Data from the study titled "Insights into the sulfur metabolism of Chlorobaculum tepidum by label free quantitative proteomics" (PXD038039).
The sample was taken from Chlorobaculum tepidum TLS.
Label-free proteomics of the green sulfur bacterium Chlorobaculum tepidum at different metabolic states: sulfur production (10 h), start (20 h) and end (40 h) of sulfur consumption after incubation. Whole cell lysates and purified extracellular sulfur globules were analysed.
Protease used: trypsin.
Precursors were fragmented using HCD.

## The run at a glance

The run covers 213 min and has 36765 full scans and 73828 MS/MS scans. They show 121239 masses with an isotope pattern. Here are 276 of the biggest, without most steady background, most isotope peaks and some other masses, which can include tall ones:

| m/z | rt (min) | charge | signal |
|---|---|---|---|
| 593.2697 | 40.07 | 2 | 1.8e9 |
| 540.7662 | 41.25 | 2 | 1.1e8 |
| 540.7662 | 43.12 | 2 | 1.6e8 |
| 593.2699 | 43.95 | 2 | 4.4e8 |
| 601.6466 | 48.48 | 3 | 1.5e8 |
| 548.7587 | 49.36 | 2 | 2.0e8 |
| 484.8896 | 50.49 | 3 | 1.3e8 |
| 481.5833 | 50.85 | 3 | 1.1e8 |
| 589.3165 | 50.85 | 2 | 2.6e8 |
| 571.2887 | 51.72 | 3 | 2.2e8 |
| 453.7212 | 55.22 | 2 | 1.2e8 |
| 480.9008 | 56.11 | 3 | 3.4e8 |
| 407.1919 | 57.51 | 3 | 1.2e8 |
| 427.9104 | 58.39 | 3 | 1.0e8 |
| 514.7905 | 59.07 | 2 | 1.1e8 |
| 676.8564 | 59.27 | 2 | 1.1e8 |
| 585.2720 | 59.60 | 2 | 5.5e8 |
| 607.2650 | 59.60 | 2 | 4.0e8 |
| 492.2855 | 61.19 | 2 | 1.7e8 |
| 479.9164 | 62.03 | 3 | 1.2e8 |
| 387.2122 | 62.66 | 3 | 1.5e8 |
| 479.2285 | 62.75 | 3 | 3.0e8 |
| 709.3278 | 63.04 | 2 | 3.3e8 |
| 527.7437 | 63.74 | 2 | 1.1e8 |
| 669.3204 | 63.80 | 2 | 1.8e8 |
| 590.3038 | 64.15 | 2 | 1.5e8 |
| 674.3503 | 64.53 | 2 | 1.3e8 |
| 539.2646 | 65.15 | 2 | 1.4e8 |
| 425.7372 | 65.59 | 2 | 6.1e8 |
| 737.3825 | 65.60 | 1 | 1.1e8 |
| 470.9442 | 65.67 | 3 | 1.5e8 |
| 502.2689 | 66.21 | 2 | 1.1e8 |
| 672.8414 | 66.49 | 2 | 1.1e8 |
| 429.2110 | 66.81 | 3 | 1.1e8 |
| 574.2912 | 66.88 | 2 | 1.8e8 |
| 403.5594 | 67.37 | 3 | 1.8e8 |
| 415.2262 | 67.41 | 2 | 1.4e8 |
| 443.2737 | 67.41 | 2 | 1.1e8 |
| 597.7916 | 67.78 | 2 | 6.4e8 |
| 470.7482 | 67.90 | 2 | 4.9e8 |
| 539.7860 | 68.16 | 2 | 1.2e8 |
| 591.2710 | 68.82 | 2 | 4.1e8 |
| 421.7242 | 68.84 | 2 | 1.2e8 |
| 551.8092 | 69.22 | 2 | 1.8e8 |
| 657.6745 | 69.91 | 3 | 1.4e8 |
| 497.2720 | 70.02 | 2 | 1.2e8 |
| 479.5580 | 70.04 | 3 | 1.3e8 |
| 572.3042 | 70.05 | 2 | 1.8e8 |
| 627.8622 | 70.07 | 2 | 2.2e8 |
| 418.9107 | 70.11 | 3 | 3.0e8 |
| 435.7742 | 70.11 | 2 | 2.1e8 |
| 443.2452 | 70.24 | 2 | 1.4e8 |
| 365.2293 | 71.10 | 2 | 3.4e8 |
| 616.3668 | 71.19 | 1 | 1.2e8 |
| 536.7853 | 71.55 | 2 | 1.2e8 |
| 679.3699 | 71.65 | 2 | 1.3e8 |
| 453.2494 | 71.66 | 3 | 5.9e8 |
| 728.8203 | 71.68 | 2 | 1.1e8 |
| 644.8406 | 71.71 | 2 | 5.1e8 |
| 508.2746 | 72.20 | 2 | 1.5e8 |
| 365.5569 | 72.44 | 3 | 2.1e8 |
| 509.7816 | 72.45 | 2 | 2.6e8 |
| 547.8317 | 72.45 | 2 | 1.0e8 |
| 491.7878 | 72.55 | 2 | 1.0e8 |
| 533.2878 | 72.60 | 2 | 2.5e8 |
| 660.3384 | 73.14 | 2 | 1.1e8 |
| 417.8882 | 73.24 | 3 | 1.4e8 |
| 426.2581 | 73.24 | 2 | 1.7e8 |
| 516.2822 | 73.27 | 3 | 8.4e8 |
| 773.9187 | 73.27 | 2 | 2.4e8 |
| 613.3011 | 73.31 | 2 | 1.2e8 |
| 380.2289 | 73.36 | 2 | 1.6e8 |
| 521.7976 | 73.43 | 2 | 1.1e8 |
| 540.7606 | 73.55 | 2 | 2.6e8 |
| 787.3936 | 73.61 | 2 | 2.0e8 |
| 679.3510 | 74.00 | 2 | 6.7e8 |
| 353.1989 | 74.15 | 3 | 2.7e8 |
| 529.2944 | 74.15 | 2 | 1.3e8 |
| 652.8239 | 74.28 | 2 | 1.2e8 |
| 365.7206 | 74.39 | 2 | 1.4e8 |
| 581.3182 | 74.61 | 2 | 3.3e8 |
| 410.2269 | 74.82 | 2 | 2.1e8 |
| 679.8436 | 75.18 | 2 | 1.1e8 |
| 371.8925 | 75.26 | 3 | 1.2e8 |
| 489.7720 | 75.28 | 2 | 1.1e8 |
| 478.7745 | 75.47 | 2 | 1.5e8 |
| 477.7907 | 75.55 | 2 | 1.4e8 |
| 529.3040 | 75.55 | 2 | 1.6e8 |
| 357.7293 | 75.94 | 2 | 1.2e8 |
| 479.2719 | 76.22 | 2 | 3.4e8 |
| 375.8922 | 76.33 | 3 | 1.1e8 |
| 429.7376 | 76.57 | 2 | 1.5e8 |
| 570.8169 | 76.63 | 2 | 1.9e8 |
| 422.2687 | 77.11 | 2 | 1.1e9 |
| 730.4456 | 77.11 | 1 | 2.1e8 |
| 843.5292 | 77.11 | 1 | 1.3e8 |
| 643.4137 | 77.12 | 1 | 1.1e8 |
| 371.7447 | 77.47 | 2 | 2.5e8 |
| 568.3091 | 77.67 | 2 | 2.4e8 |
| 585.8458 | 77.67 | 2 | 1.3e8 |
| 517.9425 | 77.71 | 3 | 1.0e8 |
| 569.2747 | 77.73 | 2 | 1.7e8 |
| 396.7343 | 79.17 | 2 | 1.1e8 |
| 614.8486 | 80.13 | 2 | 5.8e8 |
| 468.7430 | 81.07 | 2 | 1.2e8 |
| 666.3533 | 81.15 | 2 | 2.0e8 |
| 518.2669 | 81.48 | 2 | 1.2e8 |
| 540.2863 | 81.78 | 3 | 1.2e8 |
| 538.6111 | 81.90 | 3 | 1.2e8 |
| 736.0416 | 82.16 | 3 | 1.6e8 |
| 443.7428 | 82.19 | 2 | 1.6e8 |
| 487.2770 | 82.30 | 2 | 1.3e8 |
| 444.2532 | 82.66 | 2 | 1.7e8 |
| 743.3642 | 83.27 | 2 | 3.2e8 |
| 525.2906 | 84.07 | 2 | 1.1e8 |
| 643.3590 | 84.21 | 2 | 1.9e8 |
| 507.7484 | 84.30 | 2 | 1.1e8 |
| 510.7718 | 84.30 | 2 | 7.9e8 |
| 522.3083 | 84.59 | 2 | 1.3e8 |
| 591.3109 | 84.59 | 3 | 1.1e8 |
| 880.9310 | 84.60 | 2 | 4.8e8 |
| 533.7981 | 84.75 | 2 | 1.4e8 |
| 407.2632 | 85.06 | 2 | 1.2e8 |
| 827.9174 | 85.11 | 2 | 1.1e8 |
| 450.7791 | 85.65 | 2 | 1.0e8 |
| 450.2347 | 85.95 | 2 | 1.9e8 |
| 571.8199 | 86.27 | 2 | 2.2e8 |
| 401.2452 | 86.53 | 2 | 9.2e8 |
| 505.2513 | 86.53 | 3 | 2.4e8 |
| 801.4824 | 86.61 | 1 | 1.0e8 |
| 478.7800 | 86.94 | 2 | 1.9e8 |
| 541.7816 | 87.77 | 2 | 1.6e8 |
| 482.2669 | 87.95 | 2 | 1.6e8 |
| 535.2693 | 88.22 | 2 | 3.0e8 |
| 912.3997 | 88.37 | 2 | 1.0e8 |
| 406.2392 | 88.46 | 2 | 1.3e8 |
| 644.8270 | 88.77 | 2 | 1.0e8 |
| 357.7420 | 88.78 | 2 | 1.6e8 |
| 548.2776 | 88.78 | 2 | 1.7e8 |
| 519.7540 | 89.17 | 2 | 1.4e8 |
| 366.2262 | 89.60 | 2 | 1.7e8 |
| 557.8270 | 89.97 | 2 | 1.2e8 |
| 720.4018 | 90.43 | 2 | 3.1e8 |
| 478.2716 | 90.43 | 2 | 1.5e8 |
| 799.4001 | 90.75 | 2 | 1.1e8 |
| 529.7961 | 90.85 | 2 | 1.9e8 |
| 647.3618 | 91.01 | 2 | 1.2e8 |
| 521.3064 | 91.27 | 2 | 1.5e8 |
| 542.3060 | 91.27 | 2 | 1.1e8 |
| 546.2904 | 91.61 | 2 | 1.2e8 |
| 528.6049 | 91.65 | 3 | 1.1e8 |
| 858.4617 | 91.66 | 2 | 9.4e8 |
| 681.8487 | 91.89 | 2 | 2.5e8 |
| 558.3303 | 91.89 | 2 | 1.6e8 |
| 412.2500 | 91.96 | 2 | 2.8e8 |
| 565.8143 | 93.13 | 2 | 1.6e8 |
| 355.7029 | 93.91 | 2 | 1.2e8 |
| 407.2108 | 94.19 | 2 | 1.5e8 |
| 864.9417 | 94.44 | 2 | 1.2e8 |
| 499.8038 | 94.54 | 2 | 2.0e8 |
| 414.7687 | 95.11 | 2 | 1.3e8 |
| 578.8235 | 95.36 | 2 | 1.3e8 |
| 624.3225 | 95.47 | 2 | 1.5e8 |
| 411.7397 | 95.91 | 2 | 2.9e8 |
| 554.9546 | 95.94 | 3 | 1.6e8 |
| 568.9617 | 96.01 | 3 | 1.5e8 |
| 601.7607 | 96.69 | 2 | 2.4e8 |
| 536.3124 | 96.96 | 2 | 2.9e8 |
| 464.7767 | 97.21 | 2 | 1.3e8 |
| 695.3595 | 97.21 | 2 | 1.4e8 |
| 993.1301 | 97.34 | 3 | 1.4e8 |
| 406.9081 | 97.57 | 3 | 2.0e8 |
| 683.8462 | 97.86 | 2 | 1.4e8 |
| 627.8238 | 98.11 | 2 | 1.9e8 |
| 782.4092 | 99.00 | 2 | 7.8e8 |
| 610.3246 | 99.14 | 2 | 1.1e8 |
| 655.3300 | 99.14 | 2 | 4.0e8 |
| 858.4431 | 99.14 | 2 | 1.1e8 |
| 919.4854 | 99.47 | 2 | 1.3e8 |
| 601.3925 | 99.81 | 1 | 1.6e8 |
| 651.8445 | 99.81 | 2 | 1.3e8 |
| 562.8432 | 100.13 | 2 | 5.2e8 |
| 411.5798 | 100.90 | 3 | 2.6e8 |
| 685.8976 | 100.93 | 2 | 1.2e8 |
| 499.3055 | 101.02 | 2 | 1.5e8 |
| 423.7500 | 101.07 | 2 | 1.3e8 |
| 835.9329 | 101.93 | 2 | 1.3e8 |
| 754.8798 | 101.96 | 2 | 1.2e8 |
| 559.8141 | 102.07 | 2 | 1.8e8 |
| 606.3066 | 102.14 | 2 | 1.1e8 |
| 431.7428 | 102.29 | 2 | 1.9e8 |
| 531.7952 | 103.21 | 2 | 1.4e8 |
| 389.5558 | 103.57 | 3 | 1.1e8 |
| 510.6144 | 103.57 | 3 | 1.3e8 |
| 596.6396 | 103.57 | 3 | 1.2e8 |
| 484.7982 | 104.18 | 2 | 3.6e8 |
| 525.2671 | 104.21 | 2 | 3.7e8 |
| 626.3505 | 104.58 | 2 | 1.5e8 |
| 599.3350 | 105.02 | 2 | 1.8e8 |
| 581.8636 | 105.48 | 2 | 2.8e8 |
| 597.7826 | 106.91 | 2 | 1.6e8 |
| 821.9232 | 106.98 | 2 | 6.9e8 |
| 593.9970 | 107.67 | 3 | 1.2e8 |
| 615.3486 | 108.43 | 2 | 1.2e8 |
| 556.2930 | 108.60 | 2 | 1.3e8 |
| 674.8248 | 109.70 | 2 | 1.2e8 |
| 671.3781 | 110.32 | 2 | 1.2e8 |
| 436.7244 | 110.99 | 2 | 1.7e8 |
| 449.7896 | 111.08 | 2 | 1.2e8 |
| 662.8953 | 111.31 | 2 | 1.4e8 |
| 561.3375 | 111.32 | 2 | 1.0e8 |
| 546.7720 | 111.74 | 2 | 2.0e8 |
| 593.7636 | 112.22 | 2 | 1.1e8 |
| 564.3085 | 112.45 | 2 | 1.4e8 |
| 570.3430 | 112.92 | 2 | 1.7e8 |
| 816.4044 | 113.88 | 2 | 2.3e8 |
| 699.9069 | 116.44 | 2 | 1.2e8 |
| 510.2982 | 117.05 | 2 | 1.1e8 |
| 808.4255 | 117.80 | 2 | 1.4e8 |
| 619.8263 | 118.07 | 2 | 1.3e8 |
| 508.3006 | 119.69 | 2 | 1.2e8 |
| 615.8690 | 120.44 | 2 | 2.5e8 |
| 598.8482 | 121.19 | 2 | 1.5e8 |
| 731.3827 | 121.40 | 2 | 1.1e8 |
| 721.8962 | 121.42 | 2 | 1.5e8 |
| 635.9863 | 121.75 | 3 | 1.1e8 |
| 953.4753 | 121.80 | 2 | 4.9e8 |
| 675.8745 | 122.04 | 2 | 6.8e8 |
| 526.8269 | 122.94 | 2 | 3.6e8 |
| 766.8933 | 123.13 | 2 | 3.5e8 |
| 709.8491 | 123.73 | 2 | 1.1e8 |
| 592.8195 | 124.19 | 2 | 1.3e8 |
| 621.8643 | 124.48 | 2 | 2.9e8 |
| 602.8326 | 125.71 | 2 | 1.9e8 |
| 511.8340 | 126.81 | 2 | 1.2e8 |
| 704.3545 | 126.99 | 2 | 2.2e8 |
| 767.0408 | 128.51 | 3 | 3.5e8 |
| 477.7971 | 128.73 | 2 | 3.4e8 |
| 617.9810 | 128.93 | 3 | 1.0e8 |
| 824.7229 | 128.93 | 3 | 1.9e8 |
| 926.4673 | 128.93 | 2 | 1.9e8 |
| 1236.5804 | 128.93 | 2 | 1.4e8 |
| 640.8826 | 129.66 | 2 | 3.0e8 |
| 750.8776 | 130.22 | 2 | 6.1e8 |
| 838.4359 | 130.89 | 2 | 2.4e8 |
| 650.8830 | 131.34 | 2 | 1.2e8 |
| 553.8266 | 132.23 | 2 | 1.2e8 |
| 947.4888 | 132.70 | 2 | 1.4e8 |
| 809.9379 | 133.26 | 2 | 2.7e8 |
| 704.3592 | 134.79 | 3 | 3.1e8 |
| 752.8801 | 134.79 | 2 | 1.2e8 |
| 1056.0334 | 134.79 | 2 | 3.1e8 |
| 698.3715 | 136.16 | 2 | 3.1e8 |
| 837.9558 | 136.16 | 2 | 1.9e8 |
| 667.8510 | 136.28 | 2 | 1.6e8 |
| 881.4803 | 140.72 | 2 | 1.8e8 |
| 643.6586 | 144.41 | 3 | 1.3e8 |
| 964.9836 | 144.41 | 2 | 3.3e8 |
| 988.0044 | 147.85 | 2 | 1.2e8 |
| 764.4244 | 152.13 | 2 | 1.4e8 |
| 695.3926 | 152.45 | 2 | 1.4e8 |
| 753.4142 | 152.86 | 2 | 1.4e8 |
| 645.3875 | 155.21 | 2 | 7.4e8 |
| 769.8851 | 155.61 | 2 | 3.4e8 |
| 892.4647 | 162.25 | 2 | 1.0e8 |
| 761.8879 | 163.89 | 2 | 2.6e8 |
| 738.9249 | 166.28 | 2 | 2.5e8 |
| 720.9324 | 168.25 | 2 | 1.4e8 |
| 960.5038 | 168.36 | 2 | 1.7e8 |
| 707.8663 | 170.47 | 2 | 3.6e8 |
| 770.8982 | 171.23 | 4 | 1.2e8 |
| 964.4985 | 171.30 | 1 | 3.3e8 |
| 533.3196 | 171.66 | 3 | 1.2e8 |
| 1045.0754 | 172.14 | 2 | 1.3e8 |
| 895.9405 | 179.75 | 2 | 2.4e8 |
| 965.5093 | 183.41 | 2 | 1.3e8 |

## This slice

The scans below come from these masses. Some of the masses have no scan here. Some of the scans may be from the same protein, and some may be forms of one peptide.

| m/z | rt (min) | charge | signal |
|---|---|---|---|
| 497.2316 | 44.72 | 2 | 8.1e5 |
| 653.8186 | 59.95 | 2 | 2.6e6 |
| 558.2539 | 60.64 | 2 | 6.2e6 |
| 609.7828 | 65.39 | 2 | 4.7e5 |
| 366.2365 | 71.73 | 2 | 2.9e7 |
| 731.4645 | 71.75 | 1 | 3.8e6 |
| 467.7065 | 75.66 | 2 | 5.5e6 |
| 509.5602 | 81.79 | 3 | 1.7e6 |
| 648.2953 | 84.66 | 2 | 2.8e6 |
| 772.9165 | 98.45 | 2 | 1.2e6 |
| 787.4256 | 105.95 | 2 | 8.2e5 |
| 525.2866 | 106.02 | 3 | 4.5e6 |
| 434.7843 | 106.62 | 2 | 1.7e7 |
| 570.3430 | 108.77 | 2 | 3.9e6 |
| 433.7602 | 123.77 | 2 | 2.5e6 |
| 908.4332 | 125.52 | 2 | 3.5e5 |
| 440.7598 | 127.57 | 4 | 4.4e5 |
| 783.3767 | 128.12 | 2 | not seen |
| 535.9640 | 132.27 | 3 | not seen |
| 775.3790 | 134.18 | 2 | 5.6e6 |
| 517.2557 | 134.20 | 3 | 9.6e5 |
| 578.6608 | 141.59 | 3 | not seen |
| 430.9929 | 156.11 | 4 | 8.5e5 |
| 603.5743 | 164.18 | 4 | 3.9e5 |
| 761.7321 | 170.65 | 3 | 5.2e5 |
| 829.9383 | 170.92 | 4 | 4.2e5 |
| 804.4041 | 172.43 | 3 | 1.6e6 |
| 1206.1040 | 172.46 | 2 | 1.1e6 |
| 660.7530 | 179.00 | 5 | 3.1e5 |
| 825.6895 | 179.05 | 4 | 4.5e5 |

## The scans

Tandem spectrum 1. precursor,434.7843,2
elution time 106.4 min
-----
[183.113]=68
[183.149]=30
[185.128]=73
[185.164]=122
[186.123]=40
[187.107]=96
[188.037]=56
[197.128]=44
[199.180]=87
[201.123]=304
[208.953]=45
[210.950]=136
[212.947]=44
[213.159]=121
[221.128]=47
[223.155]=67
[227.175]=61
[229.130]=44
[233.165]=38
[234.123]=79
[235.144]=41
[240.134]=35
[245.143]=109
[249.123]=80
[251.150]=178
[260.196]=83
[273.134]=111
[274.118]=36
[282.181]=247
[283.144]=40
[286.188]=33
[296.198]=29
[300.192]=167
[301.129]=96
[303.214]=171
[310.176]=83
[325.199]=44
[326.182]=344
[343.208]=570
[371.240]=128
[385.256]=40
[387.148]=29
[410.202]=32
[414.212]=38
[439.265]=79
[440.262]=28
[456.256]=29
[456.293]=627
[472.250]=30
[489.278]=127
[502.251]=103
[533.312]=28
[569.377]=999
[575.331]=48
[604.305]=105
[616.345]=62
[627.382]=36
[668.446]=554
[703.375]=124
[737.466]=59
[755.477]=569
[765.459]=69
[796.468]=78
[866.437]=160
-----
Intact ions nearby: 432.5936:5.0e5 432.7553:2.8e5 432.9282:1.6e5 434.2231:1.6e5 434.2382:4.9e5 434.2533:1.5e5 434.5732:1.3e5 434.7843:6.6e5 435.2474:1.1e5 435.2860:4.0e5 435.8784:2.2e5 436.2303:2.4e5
Assignments: y3 (343.208); y4 (456.293); y5 (569.377); y6 (668.446); y7 (755.477); b2 (201.123); b3 (300.192); y2-NH3 (229.130); y3-H2O (325.199); y3-NH3 (326.182); y4-NH3 (439.265); y7-H2O (737.466); b2-H2O (183.113); b3-H2O (282.181); internal VL-CO (185.164); internal SV (187.107); internal LL-CO (199.180); internal VL (213.159); internal LL (227.175)
Proposed sequence: LSVLLPAR
Certainty: near certain
Close rivals: none in contention
From: Heterodisulfide reductase, subunit C/succinate dehydrogenase, subunit C (CT1245, Q8KD12)

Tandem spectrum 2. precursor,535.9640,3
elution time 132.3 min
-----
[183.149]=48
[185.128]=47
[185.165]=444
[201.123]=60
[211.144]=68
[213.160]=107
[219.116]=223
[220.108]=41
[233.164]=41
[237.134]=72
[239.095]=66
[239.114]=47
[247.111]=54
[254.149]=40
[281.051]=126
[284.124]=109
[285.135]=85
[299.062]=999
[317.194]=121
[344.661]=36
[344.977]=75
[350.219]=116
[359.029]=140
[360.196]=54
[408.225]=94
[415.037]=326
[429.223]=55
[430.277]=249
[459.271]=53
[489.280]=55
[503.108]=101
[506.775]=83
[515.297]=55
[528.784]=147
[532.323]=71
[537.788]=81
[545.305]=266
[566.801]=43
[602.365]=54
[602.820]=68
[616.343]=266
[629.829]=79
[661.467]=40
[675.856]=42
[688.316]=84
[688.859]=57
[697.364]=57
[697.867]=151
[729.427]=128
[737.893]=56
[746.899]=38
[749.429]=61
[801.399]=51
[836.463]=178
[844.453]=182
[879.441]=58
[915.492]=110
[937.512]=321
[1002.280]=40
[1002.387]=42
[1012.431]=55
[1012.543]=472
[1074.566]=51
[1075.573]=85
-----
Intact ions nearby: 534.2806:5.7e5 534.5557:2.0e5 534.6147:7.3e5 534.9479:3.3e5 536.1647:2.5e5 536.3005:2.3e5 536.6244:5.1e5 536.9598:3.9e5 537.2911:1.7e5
Assignments: y4 (489.280); y5 (602.365); y6 (749.429); y7 (836.463); y8 (937.512); y9 (1074.566); y9++ (537.788); y12++ (697.364); y13++ (746.899); b2 (213.160); b8++ (429.223); y9-H2O++ (528.784); y12-NH3++ (688.859); y13-H2O++ (737.893); a2 (185.165)
Proposed sequence: LVTAFHTSFLNTVR
Certainty: near certain
Close rivals: none in contention
From: Heterodisulfide reductase, subunit C/succinate dehydrogenase, subunit C (CT1245, Q8KD12)
Likely co-fragmented peptide: M(ox)VLVHPADIADIAAR (3+, m/z 536.62): b2 (247.111); y3 (317.194); b3 (360.196); y4 (430.277); y5 (545.305); y6 (616.343); y7 (729.427); y8 (844.453); b8 (879.441); y9 (915.492); y10 (1012.543)

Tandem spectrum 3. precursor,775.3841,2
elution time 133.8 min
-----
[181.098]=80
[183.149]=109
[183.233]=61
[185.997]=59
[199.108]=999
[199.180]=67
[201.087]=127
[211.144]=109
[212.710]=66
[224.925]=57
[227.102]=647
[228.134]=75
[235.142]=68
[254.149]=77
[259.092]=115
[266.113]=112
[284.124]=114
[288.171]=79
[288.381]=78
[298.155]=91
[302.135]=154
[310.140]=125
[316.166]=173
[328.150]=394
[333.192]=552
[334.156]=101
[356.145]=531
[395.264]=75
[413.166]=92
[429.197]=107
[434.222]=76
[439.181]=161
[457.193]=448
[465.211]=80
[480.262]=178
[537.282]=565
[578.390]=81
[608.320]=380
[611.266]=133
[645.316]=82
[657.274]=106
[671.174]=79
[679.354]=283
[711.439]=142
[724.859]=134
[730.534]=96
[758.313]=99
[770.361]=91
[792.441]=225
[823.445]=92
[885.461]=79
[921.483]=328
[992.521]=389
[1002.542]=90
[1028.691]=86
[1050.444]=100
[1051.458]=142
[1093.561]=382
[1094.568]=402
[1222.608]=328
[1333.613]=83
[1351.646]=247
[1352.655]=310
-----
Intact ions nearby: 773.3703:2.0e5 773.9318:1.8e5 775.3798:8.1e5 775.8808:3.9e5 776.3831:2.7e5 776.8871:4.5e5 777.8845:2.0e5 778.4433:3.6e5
Assignments: y2 (333.192); y3 (480.262); y4 (537.282); y5 (608.320); y6 (679.354); y7 (792.441); y8 (921.483); y9 (992.521); y10 (1093.561); y11 (1222.608); y12 (1351.646); y13++ (724.859); b2 (199.108); b3 (328.150); b4 (457.193); b7 (758.313); y2-NH3 (316.166); b2-H2O (181.098); b3-H2O (310.140); b4-H2O (439.181); b6-H2O (611.266); a4 (429.197); internal AE (201.087); internal PE (227.102); internal EE (259.092); internal ETA-H2O (284.124); internal ETA (302.135); internal FW (334.156); internal PEE (356.145); internal PEETAE (657.274); y10 13C (1094.568); y12 13C (1352.655)
Proposed sequence: TPEETAELAAGFWK
Certainty: near certain
Close rivals: none in contention
From: Tryptophan synthase alpha chain (trpA, Q8KEZ7)

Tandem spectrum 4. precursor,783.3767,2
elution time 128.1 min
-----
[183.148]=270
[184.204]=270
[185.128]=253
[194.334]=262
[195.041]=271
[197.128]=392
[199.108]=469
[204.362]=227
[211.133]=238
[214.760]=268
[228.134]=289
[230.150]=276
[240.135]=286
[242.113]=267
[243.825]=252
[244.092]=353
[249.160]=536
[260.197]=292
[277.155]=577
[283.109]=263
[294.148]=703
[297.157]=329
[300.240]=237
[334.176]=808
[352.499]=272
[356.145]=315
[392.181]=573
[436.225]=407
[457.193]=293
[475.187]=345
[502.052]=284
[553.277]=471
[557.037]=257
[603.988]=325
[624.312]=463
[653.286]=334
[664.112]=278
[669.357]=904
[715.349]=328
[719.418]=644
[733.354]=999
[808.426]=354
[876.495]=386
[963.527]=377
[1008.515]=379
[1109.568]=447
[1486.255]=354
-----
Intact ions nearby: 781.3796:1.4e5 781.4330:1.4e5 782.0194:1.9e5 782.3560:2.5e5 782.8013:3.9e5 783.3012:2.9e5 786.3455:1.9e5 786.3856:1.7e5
Assignments: y4 (553.277); y5 (624.312); y9 (1008.515); y10 (1109.568); b2 (199.108); b4 (457.193)
Proposed sequence: TPEETAELAAGFW(ox)K
Certainty: toss-up
Close rivals: none in contention
From: Tryptophan synthase alpha chain (trpA, Q8KEZ7), if the peptide is right

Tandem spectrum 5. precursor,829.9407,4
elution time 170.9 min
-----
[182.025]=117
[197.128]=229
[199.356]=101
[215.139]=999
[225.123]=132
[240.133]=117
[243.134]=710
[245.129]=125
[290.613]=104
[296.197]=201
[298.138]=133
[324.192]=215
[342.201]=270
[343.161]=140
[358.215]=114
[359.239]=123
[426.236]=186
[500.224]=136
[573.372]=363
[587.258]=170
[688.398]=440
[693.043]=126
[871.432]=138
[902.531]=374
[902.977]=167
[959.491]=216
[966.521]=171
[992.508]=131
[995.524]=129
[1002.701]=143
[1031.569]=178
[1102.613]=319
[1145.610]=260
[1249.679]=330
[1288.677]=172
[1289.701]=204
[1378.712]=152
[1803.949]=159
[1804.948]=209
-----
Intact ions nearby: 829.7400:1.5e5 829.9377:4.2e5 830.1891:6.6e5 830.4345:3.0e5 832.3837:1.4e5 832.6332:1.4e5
Assignments: y3 (359.239); y5 (573.372); y6 (688.398); y8 (902.531); y9 (1031.569); y10 (1102.613); y11 (1249.679); y12 (1378.712); y16 (1803.949); y17++ (966.521); b2 (243.134); b3 (342.201); b2-H2O (225.123); b3-H2O (324.192); a2 (215.139); internal PAE (298.138); internal KPAE (426.236); y16 13C (1804.948)
Proposed sequence: ELVVSGAFHSPLM(ox)KPAEKEFAETLDTIAIR selected as M+1
Certainty: very likely
Close rivals: none in contention
From: Malonyl CoA-acyl carrier protein transacylase (fabD, Q8KAP1)

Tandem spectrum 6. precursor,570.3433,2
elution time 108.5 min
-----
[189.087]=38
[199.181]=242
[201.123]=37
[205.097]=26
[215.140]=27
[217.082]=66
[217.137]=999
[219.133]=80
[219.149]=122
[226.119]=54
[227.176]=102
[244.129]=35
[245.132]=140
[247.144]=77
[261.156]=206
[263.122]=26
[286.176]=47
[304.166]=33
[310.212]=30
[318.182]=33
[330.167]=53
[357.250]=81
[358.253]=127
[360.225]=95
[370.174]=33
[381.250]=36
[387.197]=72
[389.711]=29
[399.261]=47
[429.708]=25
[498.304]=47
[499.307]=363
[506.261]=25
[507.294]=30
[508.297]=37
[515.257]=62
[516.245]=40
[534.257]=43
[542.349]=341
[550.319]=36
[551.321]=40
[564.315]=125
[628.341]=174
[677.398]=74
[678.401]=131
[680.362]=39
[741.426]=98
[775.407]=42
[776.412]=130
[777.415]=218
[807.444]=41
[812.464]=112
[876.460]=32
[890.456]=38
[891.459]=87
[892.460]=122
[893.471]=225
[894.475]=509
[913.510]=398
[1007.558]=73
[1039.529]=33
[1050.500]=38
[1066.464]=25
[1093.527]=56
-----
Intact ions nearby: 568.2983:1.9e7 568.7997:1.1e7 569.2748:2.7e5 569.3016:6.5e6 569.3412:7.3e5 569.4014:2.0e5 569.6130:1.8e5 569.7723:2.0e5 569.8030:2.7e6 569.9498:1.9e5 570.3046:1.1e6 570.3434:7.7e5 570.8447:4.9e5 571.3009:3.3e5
Assignments: y3 (387.197); y4 (515.257); y5 (628.341); y6 (741.426); y7 (812.464); y8 (913.510); b2 (227.176); b4 (399.261); y3-NH3 (370.174); b3-H2O (310.212); b4-H2O (381.250); a2 (199.181); internal ITA (286.176)
Proposed sequence: LITAIIQPDR
Certainty: near certain
Close rivals: none in contention
From: P-II family protein (CT0134, Q8KG34)
Likely co-fragmented peptide: MISELGFVNK (2+, m/z 569.30): b2 (245.132); y2 (261.156); y3 (360.225); y4 (507.294); y5 (564.315); y6 (677.398); y8 (893.471)

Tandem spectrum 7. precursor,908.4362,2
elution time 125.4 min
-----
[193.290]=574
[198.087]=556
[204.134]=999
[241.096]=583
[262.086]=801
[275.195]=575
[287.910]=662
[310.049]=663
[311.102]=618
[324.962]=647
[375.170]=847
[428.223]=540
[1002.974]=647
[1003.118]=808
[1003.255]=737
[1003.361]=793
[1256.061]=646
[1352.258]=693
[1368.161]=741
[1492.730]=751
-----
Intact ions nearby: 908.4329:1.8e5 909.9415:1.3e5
Assignments: no assignments
Proposed sequence: no reliable match

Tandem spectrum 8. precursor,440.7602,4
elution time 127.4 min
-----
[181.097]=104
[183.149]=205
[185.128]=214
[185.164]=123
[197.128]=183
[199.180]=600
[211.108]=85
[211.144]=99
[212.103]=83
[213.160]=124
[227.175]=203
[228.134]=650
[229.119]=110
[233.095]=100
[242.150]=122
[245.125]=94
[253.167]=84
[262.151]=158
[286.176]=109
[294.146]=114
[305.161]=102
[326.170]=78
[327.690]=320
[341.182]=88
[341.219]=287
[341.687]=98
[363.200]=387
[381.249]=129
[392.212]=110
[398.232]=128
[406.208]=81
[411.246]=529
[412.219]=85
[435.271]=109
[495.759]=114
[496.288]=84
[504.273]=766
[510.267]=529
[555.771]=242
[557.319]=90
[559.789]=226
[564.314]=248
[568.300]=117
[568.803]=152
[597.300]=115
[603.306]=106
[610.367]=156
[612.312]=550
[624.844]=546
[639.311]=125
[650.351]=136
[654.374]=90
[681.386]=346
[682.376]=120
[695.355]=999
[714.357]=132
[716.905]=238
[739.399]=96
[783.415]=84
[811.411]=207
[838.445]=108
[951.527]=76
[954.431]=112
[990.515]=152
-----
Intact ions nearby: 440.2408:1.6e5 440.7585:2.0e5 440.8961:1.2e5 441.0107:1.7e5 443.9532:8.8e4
Assignments: y3 (411.246); y6++ (398.232); y8++ (504.273); y9++ (568.300); y10++ (624.844); y11++ (681.386); y12++ (716.905); b2 (227.175); b13+++ (496.288); y8-NH3 (990.515); y8-NH3++ (495.759); y9-NH3++ (559.789); b4-H2O (381.249); a2 (199.180); internal ITA (286.176); internal PDRLD (597.300); y9++ 13C (568.803)
Proposed sequence: LITAIIQPDRLDHVR
Certainty: near certain
Close rivals: none in contention
From: P-II family protein (CT0134, Q8KG34)

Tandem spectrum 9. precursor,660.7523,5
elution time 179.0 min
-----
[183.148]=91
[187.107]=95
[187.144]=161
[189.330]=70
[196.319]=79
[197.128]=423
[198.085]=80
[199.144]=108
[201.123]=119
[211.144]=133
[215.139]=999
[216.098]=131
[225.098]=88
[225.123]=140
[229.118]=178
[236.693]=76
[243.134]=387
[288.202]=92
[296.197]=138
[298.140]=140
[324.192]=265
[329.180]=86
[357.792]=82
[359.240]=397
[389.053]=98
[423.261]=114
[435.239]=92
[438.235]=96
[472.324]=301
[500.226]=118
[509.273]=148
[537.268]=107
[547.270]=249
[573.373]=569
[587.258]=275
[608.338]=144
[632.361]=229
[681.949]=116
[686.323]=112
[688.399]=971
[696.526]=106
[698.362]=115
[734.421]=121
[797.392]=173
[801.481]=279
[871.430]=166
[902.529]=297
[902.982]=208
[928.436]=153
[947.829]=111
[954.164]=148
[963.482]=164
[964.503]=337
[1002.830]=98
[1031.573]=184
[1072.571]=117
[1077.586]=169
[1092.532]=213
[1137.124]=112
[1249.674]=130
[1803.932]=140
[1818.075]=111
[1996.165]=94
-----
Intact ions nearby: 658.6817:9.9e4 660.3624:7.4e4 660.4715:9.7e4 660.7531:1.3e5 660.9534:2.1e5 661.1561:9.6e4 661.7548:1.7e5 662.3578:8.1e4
Assignments: y2 (288.202); y3 (359.240); y4 (472.324); y5 (573.373); y6 (688.399); y7 (801.481); y8 (902.529); y9 (1031.573); y11 (1249.674); y16 (1803.932); y20++ (1137.124); b2 (243.134); b2-H2O (225.123); b3-H2O (324.192); b4-H2O (423.261); a2 (215.139); internal PL-CO (183.148); internal VS (187.107); internal VV (199.144); internal LD-CO (201.123); internal PL (211.144); internal SGA (216.098); internal HS (225.098); internal LD (229.118); internal PAE (298.140); internal AEK (329.180)
Proposed sequence: ELVVSGAFHSPLMKPAEKEFAETLDTIAIR
Certainty: very likely
Close rivals: none in contention
From: Malonyl CoA-acyl carrier protein transacylase (fabD, Q8KAP1)

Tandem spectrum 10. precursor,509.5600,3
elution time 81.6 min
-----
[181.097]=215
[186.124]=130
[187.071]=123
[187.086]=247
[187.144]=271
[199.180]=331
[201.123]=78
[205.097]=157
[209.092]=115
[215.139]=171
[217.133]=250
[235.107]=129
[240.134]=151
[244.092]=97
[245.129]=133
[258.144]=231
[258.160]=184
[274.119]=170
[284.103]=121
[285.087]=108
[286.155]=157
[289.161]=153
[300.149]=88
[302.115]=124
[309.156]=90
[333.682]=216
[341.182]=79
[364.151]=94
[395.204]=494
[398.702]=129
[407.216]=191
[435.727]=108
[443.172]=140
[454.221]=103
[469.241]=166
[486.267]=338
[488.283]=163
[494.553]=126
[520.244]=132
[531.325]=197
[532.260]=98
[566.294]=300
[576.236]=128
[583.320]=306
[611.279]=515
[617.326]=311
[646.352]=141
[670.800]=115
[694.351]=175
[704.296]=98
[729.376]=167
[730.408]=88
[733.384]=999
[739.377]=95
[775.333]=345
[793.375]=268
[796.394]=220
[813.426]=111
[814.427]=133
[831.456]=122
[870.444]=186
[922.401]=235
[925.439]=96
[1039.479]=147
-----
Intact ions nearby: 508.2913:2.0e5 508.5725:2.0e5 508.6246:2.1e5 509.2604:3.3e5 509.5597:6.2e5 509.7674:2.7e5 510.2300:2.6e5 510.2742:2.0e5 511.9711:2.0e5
Assignments: y3 (395.204); y5 (611.279); y6 (739.377); y7 (796.394); y7++ (398.702); y8 (925.439); y9 (1039.479); y9++ (520.244); y11++ (670.800); b2 (302.115); y8-H2O++ (454.221); b2-H2O (284.103); a2 (274.119)
Proposed sequence: WDWNEGKTDGYR
Certainty: near certain
Close rivals: none in contention
From: DUF1207 domain-containing protein (CT1801, Q8KBI6)

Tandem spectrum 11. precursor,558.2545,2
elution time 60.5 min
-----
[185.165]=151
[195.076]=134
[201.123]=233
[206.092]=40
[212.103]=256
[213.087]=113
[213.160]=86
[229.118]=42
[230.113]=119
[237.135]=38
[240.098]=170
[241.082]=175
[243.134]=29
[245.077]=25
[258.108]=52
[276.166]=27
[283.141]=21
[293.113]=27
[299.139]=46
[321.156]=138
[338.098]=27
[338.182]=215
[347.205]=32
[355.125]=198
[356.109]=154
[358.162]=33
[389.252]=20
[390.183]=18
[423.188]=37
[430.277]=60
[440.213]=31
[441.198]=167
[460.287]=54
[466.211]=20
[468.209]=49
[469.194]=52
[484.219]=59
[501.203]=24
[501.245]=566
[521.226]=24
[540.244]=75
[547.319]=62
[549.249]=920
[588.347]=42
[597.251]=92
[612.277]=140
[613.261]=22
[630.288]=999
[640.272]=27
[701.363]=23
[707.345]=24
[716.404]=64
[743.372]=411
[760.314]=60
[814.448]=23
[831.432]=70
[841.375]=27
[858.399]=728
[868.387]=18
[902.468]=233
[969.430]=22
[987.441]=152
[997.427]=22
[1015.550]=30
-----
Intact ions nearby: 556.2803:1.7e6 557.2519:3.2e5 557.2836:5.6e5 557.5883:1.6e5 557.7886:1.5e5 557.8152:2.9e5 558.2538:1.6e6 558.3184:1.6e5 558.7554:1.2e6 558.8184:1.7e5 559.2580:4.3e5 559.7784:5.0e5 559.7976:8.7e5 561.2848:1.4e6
Assignments: y2 (338.182); y3 (501.245); y4 (630.288); y5 (743.372); y6 (858.399); y7 (987.441); b2 (258.108); y2-NH3 (321.156); y3-NH3 (484.219); y4-H2O (612.277); y4-NH3 (613.261); y6-NH3 (841.375); y7-H2O (969.430); b2-H2O (240.098); b2-NH3 (241.082); b3-H2O (355.125); b3-NH3 (356.109); b4-H2O (468.209); b4-NH3 (469.194); b5-H2O (597.251); b6-H2O (760.314); a2 (230.113); parent-H2O++ (549.249); internal DI-CO (201.123); internal DI (229.118); internal IE (243.134); internal ED (245.077); internal EY (293.113); internal EDI (358.162); internal DIEY (521.226)
Proposed sequence: QEDIEYYR
Certainty: near certain
Close rivals: none in contention
From: P-II family protein (CT0134, Q8KG34)

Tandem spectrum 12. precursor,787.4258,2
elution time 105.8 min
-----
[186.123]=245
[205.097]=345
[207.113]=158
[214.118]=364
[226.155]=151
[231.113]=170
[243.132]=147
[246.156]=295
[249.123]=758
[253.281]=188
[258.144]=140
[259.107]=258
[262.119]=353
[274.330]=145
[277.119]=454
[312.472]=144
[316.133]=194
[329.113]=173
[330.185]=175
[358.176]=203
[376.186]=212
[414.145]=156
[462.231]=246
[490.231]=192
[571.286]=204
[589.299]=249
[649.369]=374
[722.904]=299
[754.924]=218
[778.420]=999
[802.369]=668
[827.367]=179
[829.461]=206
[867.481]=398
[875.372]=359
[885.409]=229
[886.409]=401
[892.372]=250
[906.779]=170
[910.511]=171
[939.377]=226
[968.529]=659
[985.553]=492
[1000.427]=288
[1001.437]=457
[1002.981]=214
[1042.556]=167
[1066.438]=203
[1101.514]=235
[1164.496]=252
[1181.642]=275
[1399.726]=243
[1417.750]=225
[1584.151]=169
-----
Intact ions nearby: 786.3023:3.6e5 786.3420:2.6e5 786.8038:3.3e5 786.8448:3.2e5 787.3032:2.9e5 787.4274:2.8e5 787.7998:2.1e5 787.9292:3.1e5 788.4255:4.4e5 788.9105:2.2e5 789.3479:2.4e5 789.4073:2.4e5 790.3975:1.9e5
Assignments: y10 (985.553); y13++ (649.369); y14++ (722.904); b2 (277.119); b3 (376.186); b4 (490.231); b5 (589.299); b14 (1399.726); y9-NH3 (867.481); y10-NH3 (968.529); y12-NH3 (1181.642); b2-H2O (259.107); b3-H2O (358.176); b5-H2O (571.286); a2 (249.123); a4 (462.231); parent-H2O++ (778.420); internal VN-CO (186.123); internal VN (214.118); internal VTG (258.144)
Proposed sequence: EFVNVTGALSAPGRR
Certainty: very likely
Close rivals: none in contention
From: DUF1207 domain-containing protein (CT1801, Q8KBI6)

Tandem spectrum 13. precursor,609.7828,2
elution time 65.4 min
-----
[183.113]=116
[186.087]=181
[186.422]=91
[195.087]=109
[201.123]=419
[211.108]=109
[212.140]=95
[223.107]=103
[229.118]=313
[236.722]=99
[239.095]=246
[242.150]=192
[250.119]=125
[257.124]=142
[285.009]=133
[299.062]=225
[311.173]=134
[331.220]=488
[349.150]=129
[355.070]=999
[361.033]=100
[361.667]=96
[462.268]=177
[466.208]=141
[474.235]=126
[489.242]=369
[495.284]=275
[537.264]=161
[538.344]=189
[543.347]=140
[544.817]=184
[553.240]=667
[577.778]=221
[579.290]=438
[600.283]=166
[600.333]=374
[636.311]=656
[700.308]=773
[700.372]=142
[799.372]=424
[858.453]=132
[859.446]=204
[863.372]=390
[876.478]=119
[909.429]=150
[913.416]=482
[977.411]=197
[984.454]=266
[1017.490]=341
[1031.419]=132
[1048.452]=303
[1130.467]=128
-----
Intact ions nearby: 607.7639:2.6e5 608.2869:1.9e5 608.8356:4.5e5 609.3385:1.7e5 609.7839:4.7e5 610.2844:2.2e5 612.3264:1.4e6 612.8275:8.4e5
Assignments: y4 (466.208); y5 (553.240); y6 (700.308); y7 (863.372); y8 (977.411); y9 (1048.452); b3 (242.150); y5-CH4SO (489.242); y6-CH4SO (636.311); y7-CH4SO (799.372); y8-CH4SO (913.416); y9-CH4SO (984.454); y9-NH3 (1031.419); internal AAN (257.124); internal ANY (349.150)
Proposed sequence: VAANYFSGM(ox)SR
Certainty: near certain
Close rivals: none in contention
From: DUF1207 domain-containing protein (CT1801, Q8KBI6)

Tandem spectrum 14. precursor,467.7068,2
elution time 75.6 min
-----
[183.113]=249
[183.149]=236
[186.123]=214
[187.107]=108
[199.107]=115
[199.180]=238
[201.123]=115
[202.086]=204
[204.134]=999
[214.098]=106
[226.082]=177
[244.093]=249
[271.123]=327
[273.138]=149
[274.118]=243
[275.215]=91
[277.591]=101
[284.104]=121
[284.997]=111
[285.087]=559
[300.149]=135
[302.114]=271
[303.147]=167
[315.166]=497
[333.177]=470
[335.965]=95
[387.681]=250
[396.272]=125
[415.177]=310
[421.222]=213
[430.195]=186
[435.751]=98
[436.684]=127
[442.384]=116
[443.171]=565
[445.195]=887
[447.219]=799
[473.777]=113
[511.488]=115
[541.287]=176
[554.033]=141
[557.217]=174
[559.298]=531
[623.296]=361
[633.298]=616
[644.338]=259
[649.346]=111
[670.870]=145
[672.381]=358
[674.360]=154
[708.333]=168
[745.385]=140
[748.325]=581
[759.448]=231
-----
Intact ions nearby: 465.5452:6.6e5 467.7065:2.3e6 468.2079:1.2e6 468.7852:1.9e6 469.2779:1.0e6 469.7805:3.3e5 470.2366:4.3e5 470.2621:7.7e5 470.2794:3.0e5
Compared with scan 10, the neutral mass is about 592.26 Da lighter. Recurring here: scan 10's b2. Moved by the same mass: scan 10's y7 to 204.134 (y2 here), y8 to 333.177 (y3 here), y9 to 447.219 (y4 here).
Assignments: y2 (204.134); y3 (333.177); y4 (447.219); y5 (633.298); y6 (748.325); b2 (302.114); y2-H2O (186.123); y2-NH3 (187.107); y3-H2O (315.166); y4-NH3 (430.195); b2-H2O (284.104); a2 (274.118)
Proposed sequence: WDWNEGK
Certainty: near certain
Close rivals: none in contention
From: DUF1207 domain-containing protein (CT1801, Q8KBI6)

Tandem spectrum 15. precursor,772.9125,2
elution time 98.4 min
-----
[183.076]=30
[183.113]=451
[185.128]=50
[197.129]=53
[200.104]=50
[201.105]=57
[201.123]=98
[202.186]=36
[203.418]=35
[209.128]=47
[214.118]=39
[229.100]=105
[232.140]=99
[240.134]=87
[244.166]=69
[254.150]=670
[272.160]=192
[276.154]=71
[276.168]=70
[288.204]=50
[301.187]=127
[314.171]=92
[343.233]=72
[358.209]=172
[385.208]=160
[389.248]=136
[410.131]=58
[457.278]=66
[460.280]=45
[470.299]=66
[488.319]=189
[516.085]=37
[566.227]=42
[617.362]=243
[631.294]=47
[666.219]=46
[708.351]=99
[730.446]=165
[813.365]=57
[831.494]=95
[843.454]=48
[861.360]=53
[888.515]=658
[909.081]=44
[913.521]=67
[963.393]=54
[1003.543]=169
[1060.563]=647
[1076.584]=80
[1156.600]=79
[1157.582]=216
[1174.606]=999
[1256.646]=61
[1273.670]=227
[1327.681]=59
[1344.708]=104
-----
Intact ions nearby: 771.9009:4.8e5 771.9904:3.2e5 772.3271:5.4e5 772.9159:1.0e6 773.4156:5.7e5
Assignments: y2 (276.168); y3 (389.248); y4 (488.319); y5 (617.362); y6 (730.446); y7 (831.494); y8 (888.515); y9 (1003.543); y10 (1060.563); y11 (1174.606); y12 (1273.670); y13 (1344.708); b2 (201.123); b3 (272.160); y11-NH3 (1157.582); y12-NH3 (1256.646); y13-NH3 (1327.681); b2-H2O (183.113); b3-H2O (254.150); a3 (244.166); internal VN (214.118)
Proposed sequence: VTAVNGDGTIEVITR
Certainty: very likely
Close rivals: none in contention
From: Uncharacterized protein (CT2069, Q8KAT6)

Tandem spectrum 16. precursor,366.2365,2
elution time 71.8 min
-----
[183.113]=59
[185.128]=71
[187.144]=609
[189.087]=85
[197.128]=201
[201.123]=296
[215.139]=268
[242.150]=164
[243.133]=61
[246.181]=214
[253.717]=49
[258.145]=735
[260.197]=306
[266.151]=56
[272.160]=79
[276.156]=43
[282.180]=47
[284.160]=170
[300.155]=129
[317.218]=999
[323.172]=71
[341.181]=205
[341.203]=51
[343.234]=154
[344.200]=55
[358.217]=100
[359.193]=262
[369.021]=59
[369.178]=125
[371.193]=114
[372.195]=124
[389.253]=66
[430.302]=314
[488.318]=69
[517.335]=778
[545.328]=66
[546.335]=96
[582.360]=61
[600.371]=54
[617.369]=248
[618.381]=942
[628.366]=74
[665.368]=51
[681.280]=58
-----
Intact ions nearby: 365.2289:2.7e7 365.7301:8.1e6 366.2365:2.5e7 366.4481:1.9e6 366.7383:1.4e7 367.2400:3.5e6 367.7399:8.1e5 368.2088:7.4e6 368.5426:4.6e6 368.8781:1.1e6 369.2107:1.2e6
Assignments: y2 (260.197); y3 (317.218); y4 (430.302); y5 (517.335); y6 (618.381); b2 (215.139); y6-H2O (600.371); b2-H2O (197.128); b3-H2O (284.160); a2 (187.144); internal SI-H2O (183.113); internal TS (189.087); internal SI (201.123); internal SIG (258.145); internal TSIG (359.193)
Proposed sequence: LTSIGLK
Certainty: near certain
Close rivals: none in contention
From: DUF1207 domain-containing protein (CT1801, Q8KBI6)

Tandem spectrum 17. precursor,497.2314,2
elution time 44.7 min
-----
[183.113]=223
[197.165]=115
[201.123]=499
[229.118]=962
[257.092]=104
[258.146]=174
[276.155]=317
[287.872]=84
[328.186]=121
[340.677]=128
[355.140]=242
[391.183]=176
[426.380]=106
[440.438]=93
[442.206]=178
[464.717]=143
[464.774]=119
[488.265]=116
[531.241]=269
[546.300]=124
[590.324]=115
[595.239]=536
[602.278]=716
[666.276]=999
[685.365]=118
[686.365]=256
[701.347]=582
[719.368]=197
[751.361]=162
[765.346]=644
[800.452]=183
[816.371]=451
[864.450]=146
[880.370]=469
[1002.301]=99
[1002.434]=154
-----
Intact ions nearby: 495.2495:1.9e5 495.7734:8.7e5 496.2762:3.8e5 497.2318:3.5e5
Assignments: y2 (276.155); y3 (391.183); y5 (595.239); y6 (666.276); y7 (765.346); y8 (880.370); b2 (229.118); b3 (328.186); y2-H2O (258.146); y5-CH4SO (531.241); y6-CH4SO (602.278); y7-CH4SO (701.347); y8-CH4SO (816.371); a2 (201.123)
Proposed sequence: LDVAGM(ox)DEK
Certainty: near certain
Close rivals: none in contention
From: Tryptophan synthase alpha chain (trpA, Q8KEZ7)

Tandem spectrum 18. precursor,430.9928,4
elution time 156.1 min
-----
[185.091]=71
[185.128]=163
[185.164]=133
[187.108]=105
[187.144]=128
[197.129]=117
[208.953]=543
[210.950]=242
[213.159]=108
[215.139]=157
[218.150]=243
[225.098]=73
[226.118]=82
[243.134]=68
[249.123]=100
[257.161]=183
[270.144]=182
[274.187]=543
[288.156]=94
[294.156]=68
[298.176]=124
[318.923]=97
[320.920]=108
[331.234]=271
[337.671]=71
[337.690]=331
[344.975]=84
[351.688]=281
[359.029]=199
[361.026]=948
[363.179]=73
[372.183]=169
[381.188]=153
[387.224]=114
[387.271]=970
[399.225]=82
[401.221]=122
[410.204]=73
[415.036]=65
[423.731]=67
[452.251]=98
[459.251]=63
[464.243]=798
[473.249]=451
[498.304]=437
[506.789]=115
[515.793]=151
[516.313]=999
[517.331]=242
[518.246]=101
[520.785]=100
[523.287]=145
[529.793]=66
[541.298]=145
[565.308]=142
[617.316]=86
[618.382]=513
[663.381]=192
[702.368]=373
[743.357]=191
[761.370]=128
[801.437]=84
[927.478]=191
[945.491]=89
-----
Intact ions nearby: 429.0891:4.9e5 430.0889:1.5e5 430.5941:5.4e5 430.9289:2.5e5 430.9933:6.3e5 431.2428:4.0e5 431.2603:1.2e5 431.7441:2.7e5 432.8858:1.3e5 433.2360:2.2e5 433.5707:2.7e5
Assignments: y2 (274.187); y3 (387.271); y4 (516.313); y5 (663.381); b2 (185.128); b6 (565.308); b7 (702.368); b7++ (351.688); b8 (801.437); b8++ (401.221); b10 (945.491); b10++ (473.249); b11++ (529.793); y2-NH3 (257.161); y4-H2O (498.304); y8-NH3++ (452.251); b10-H2O (927.478); b10-H2O++ (464.243); b11-H2O++ (520.785); internal LV-CO (185.164); internal LV (213.159); internal EL-CO (215.139); internal SH (225.098); internal EL (243.134); internal HGV (294.156); internal SHGV (381.188)
Proposed sequence: AISHGVHVGSIFELVR
Certainty: near certain
Close rivals: none in contention
From: Tryptophan synthase alpha chain (trpA, Q8KEZ7)

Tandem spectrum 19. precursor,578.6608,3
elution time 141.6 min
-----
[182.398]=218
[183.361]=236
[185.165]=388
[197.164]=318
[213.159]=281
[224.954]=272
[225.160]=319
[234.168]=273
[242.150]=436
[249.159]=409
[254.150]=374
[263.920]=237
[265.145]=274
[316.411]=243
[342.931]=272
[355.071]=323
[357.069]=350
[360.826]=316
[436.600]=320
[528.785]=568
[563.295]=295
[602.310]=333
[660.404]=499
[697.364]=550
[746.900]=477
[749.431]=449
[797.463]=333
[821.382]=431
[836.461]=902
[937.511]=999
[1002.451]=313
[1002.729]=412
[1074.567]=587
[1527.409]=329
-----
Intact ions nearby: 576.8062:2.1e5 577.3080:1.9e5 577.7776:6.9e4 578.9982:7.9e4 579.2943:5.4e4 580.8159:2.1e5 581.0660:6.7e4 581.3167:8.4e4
Compared with scan 2, this peptide measures about 128.09 Da heavier. Recurring here: scan 2's y6, y7, y8, y9, y12++ and y13++.
Assignments: y6 (749.431); y7 (836.461); y8 (937.511); y9 (1074.567); y12++ (697.364); y13++ (746.900); b6 (660.404); b7 (797.463); y9-H2O++ (528.785); y10-H2O++ (602.310); b2-NH3 (225.160); internal LV-CO (185.165); internal LV (213.159)
Proposed sequence: KLVTAFHTSFLNTVR
Certainty: very likely
Close rivals: none in contention
From: Heterodisulfide reductase, subunit C/succinate dehydrogenase, subunit C (CT1245, Q8KD12)

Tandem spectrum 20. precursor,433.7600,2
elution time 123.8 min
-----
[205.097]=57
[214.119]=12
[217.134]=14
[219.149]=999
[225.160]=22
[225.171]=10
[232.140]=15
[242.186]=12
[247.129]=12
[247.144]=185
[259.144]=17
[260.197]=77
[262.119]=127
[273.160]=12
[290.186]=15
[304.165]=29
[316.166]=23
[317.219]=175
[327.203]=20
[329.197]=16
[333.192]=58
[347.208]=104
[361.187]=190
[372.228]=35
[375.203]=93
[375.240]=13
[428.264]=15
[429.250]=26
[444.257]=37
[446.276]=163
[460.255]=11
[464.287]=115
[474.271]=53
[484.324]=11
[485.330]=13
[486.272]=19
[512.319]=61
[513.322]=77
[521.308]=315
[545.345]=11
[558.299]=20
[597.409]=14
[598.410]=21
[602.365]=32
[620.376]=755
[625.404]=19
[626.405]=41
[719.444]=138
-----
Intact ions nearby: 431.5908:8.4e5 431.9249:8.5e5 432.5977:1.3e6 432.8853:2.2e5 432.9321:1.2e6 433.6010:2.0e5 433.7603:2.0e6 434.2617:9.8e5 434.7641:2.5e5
Assignments: y2 (260.197); y3 (317.219); y4 (464.287); y5 (521.308); y6 (620.376); y7 (719.444); b2 (247.144); y2-H2O (242.186); y4-H2O (446.276); a2 (219.149); internal GF (205.097); internal GFG (262.119); internal VGF (304.165); internal VGFG (361.187); internal GFGI (375.203)
Proposed sequence: FVVGFGIK
Certainty: near certain
Close rivals: none in contention
From: Tryptophan synthase alpha chain (trpA, Q8KEZ7)
Likely co-fragmented peptide: RLIEIINPTAR (3+, m/z 432.60): y4 (444.257); b4 (512.319); y5 (558.299); b5 (625.404)

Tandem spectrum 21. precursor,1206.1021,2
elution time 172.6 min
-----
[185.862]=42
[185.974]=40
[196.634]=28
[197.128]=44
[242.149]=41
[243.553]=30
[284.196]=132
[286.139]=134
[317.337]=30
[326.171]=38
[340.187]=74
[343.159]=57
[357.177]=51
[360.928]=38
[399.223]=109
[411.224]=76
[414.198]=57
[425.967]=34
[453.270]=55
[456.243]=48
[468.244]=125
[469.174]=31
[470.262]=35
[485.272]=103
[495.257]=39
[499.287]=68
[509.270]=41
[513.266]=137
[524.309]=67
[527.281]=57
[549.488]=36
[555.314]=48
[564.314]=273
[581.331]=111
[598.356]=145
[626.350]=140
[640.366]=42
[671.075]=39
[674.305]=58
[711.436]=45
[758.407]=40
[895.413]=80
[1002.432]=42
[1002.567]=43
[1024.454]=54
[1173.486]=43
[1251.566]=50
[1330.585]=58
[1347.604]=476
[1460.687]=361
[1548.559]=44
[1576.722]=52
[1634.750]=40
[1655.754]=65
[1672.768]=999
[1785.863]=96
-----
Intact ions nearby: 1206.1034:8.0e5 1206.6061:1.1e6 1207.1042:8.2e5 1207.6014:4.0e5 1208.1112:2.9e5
Assignments: y4 (564.314); y7 (895.413); y8 (1024.454); y11 (1347.604); y11++ (674.305); y12 (1460.687); y14 (1672.768); y15 (1785.863); b4 (343.159); b6 (513.266); b7 (626.350); y11-NH3 (1330.585); y14-NH3 (1655.754); b6-H2O (495.257); a6 (485.272); a7 (598.356); internal GLL (284.196); internal DGL (286.139); internal IPD (326.171); internal DGLL (399.223)
Proposed sequence: AGVDGLLIPDLPPEESEDFLER
Certainty: very likely
Close rivals: none in contention
From: Tryptophan synthase alpha chain (trpA, Q8KEZ7)

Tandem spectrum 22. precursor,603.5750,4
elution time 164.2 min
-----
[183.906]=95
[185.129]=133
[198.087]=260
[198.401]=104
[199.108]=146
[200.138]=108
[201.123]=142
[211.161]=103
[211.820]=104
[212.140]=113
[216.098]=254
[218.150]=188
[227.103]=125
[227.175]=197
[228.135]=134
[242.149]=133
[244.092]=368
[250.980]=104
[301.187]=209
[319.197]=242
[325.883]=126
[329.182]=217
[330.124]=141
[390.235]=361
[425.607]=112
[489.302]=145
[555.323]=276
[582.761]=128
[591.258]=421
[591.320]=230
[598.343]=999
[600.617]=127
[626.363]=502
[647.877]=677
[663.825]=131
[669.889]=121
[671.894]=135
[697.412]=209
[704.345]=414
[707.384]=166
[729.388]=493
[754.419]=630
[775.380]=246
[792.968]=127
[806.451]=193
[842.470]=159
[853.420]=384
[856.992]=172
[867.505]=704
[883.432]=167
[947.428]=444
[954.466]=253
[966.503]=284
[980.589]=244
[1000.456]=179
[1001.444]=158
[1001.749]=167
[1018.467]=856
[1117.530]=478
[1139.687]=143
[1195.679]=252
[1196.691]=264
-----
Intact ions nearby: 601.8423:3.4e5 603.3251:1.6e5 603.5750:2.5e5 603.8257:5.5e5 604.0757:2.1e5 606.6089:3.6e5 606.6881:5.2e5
Assignments: y2 (218.150); y3 (319.197); y4 (390.235); y5 (489.302); y6 (626.363); y7 (754.419); y8 (867.505); y9 (980.589); y12 (1195.679); y12++ (598.343); y13++ (647.877); y14++ (697.412); b4 (591.258); b5 (704.345); b6 (775.380); b8 (947.428); b9 (1018.467); b10 (1117.530); y2-H2O (200.138); y2-NH3 (201.123); y3-H2O (301.187); b2-CH4SO (212.140); b8-CH4SO (883.432); b9-CH4SO (954.466); b9-H2O (1000.456); b9-NH3 (1001.444); internal LA (185.129); internal GSA-H2O (198.087); internal GSA (216.098); internal LL (227.175); internal GAV (228.135); internal LQ (242.149); internal ADG (244.092); internal GSAL (329.182); y12 13C (1196.691)
Proposed sequence: KM(ox)WELADGAVVGSALLQHVATAK
Certainty: near certain
Close rivals: none in contention
From: Tryptophan synthase alpha chain (trpA, Q8KEZ7)
Likely co-fragmented peptide: HTAPALFDLLSSPPVSR (3+, m/z 603.33): y5 (555.323); b6 (591.320); y7 (729.388); y8 (842.470); b8 (853.420); b9 (966.503)

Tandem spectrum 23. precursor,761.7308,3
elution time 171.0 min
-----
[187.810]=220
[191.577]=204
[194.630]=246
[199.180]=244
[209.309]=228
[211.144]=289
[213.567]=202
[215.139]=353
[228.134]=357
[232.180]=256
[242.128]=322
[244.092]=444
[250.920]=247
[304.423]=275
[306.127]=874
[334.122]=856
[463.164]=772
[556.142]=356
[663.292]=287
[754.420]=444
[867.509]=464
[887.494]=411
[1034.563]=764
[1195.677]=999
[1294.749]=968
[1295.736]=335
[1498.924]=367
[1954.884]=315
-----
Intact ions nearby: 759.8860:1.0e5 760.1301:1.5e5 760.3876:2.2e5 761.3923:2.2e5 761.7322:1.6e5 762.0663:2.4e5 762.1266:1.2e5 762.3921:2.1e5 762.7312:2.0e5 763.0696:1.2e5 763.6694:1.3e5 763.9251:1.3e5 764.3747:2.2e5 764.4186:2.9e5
Against scan 22, the neutral mass is about 128.10 Da lighter. The peaks in common include scan 22's y7, y8 and y12. Shifted by that mass: scan 22's b4 to 463.164 (b3 here).
Assignments: y7 (754.420); y8 (867.509); y12 (1195.677); y13 (1294.749); b2 (334.122); b3 (463.164); a2 (306.127); internal GAV (228.134); internal ADG (244.092)
Proposed sequence: M(ox)WELADGAVVGSALLQHVATAK
Certainty: very likely
Close rivals: none in contention
From: Tryptophan synthase alpha chain (trpA, Q8KEZ7)

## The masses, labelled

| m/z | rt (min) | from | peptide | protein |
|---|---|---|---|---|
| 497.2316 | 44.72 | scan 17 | LDVAGM(ox)DEK | trpA |
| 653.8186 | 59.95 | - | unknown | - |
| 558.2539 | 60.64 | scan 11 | QEDIEYYR | P-II family protein (Q8KG34) |
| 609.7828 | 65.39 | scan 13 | VAANYFSGM(ox)SR | DUF1207 domain-containing protein (Q8KBI6) |
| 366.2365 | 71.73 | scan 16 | LTSIGLK | DUF1207 domain-containing protein (Q8KBI6) |
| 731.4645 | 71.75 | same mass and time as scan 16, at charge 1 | LTSIGLK | DUF1207 domain-containing protein (Q8KBI6) |
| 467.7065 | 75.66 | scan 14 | WDWNEGK | DUF1207 domain-containing protein (Q8KBI6) |
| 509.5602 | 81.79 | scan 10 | WDWNEGKTDGYR | DUF1207 domain-containing protein (Q8KBI6) |
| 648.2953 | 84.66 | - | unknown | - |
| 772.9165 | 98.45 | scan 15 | VTAVNGDGTIEVITR | Uncharacterized protein (Q8KAT6) |
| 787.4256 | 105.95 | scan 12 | EFVNVTGALSAPGRR | DUF1207 domain-containing protein (Q8KBI6) |
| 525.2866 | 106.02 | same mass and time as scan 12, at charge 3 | EFVNVTGALSAPGRR | DUF1207 domain-containing protein (Q8KBI6) |
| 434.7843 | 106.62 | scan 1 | LSVLLPAR | Heterodisulfide reductase, subunit C/succinate dehydrogenase, subunit C (Q8KD12) |
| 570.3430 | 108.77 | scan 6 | LITAIIQPDR | P-II family protein (Q8KG34) |
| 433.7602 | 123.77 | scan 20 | FVVGFGIK | trpA |
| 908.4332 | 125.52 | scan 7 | unknown | - |
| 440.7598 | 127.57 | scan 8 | LITAIIQPDRLDHVR | P-II family protein (Q8KG34) |
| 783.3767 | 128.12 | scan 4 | TPEETAELAAGFW(ox)K (only a guess) | trpA, if the peptide is right |
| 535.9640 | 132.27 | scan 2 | LVTAFHTSFLNTVR | Heterodisulfide reductase, subunit C/succinate dehydrogenase, subunit C (Q8KD12) |
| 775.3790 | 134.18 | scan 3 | TPEETAELAAGFWK | trpA |
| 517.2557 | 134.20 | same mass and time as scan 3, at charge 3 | TPEETAELAAGFWK | trpA |
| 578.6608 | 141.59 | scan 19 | KLVTAFHTSFLNTVR | Heterodisulfide reductase, subunit C/succinate dehydrogenase, subunit C (Q8KD12) |
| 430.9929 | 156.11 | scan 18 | AISHGVHVGSIFELVR | trpA |
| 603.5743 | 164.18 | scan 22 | KM(ox)WELADGAVVGSALLQHVATAK | trpA |
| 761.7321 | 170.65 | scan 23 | M(ox)WELADGAVVGSALLQHVATAK | trpA |
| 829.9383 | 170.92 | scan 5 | ELVVSGAFHSPLM(ox)KPAEKEFAETLDTIAIR selected as M+1 | fabD |
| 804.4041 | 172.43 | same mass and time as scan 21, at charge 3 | AGVDGLLIPDLPPEESEDFLER | trpA |
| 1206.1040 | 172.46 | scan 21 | AGVDGLLIPDLPPEESEDFLER | trpA |
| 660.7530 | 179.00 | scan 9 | ELVVSGAFHSPLMKPAEKEFAETLDTIAIR | fabD |
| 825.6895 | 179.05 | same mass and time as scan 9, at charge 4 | ELVVSGAFHSPLMKPAEKEFAETLDTIAIR | fabD |

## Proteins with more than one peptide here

- Scans 1, 2 and 19: 3 peptides of Heterodisulfide reductase, subunit C/succinate dehydrogenase, subunit C (CT1245, Q8KD12). These scans cover residues 109-123 and 268-275 of its 500 residues.
- Scans 3, 17, 18, 20, 21, 22 and 23: 7 peptides of Tryptophan synthase alpha chain (trpA, Q8KEZ7). These scans cover residues 69-84, 123-144, 190-198, 214-221 and 228-264 of its 267 residues. Scan 4 may belong here too.
- Scans 6, 8 and 11: 3 peptides of P-II family protein (CT0134, Q8KG34). These scans cover residues 3-17 and 39-46 of its 113 residues.
- Scans 10, 12, 13, 14 and 16: 5 peptides of DUF1207 domain-containing protein (CT1801, Q8KBI6). These scans cover residues 170-184, 229-240, 251-257 and 261-271 of its 291 residues.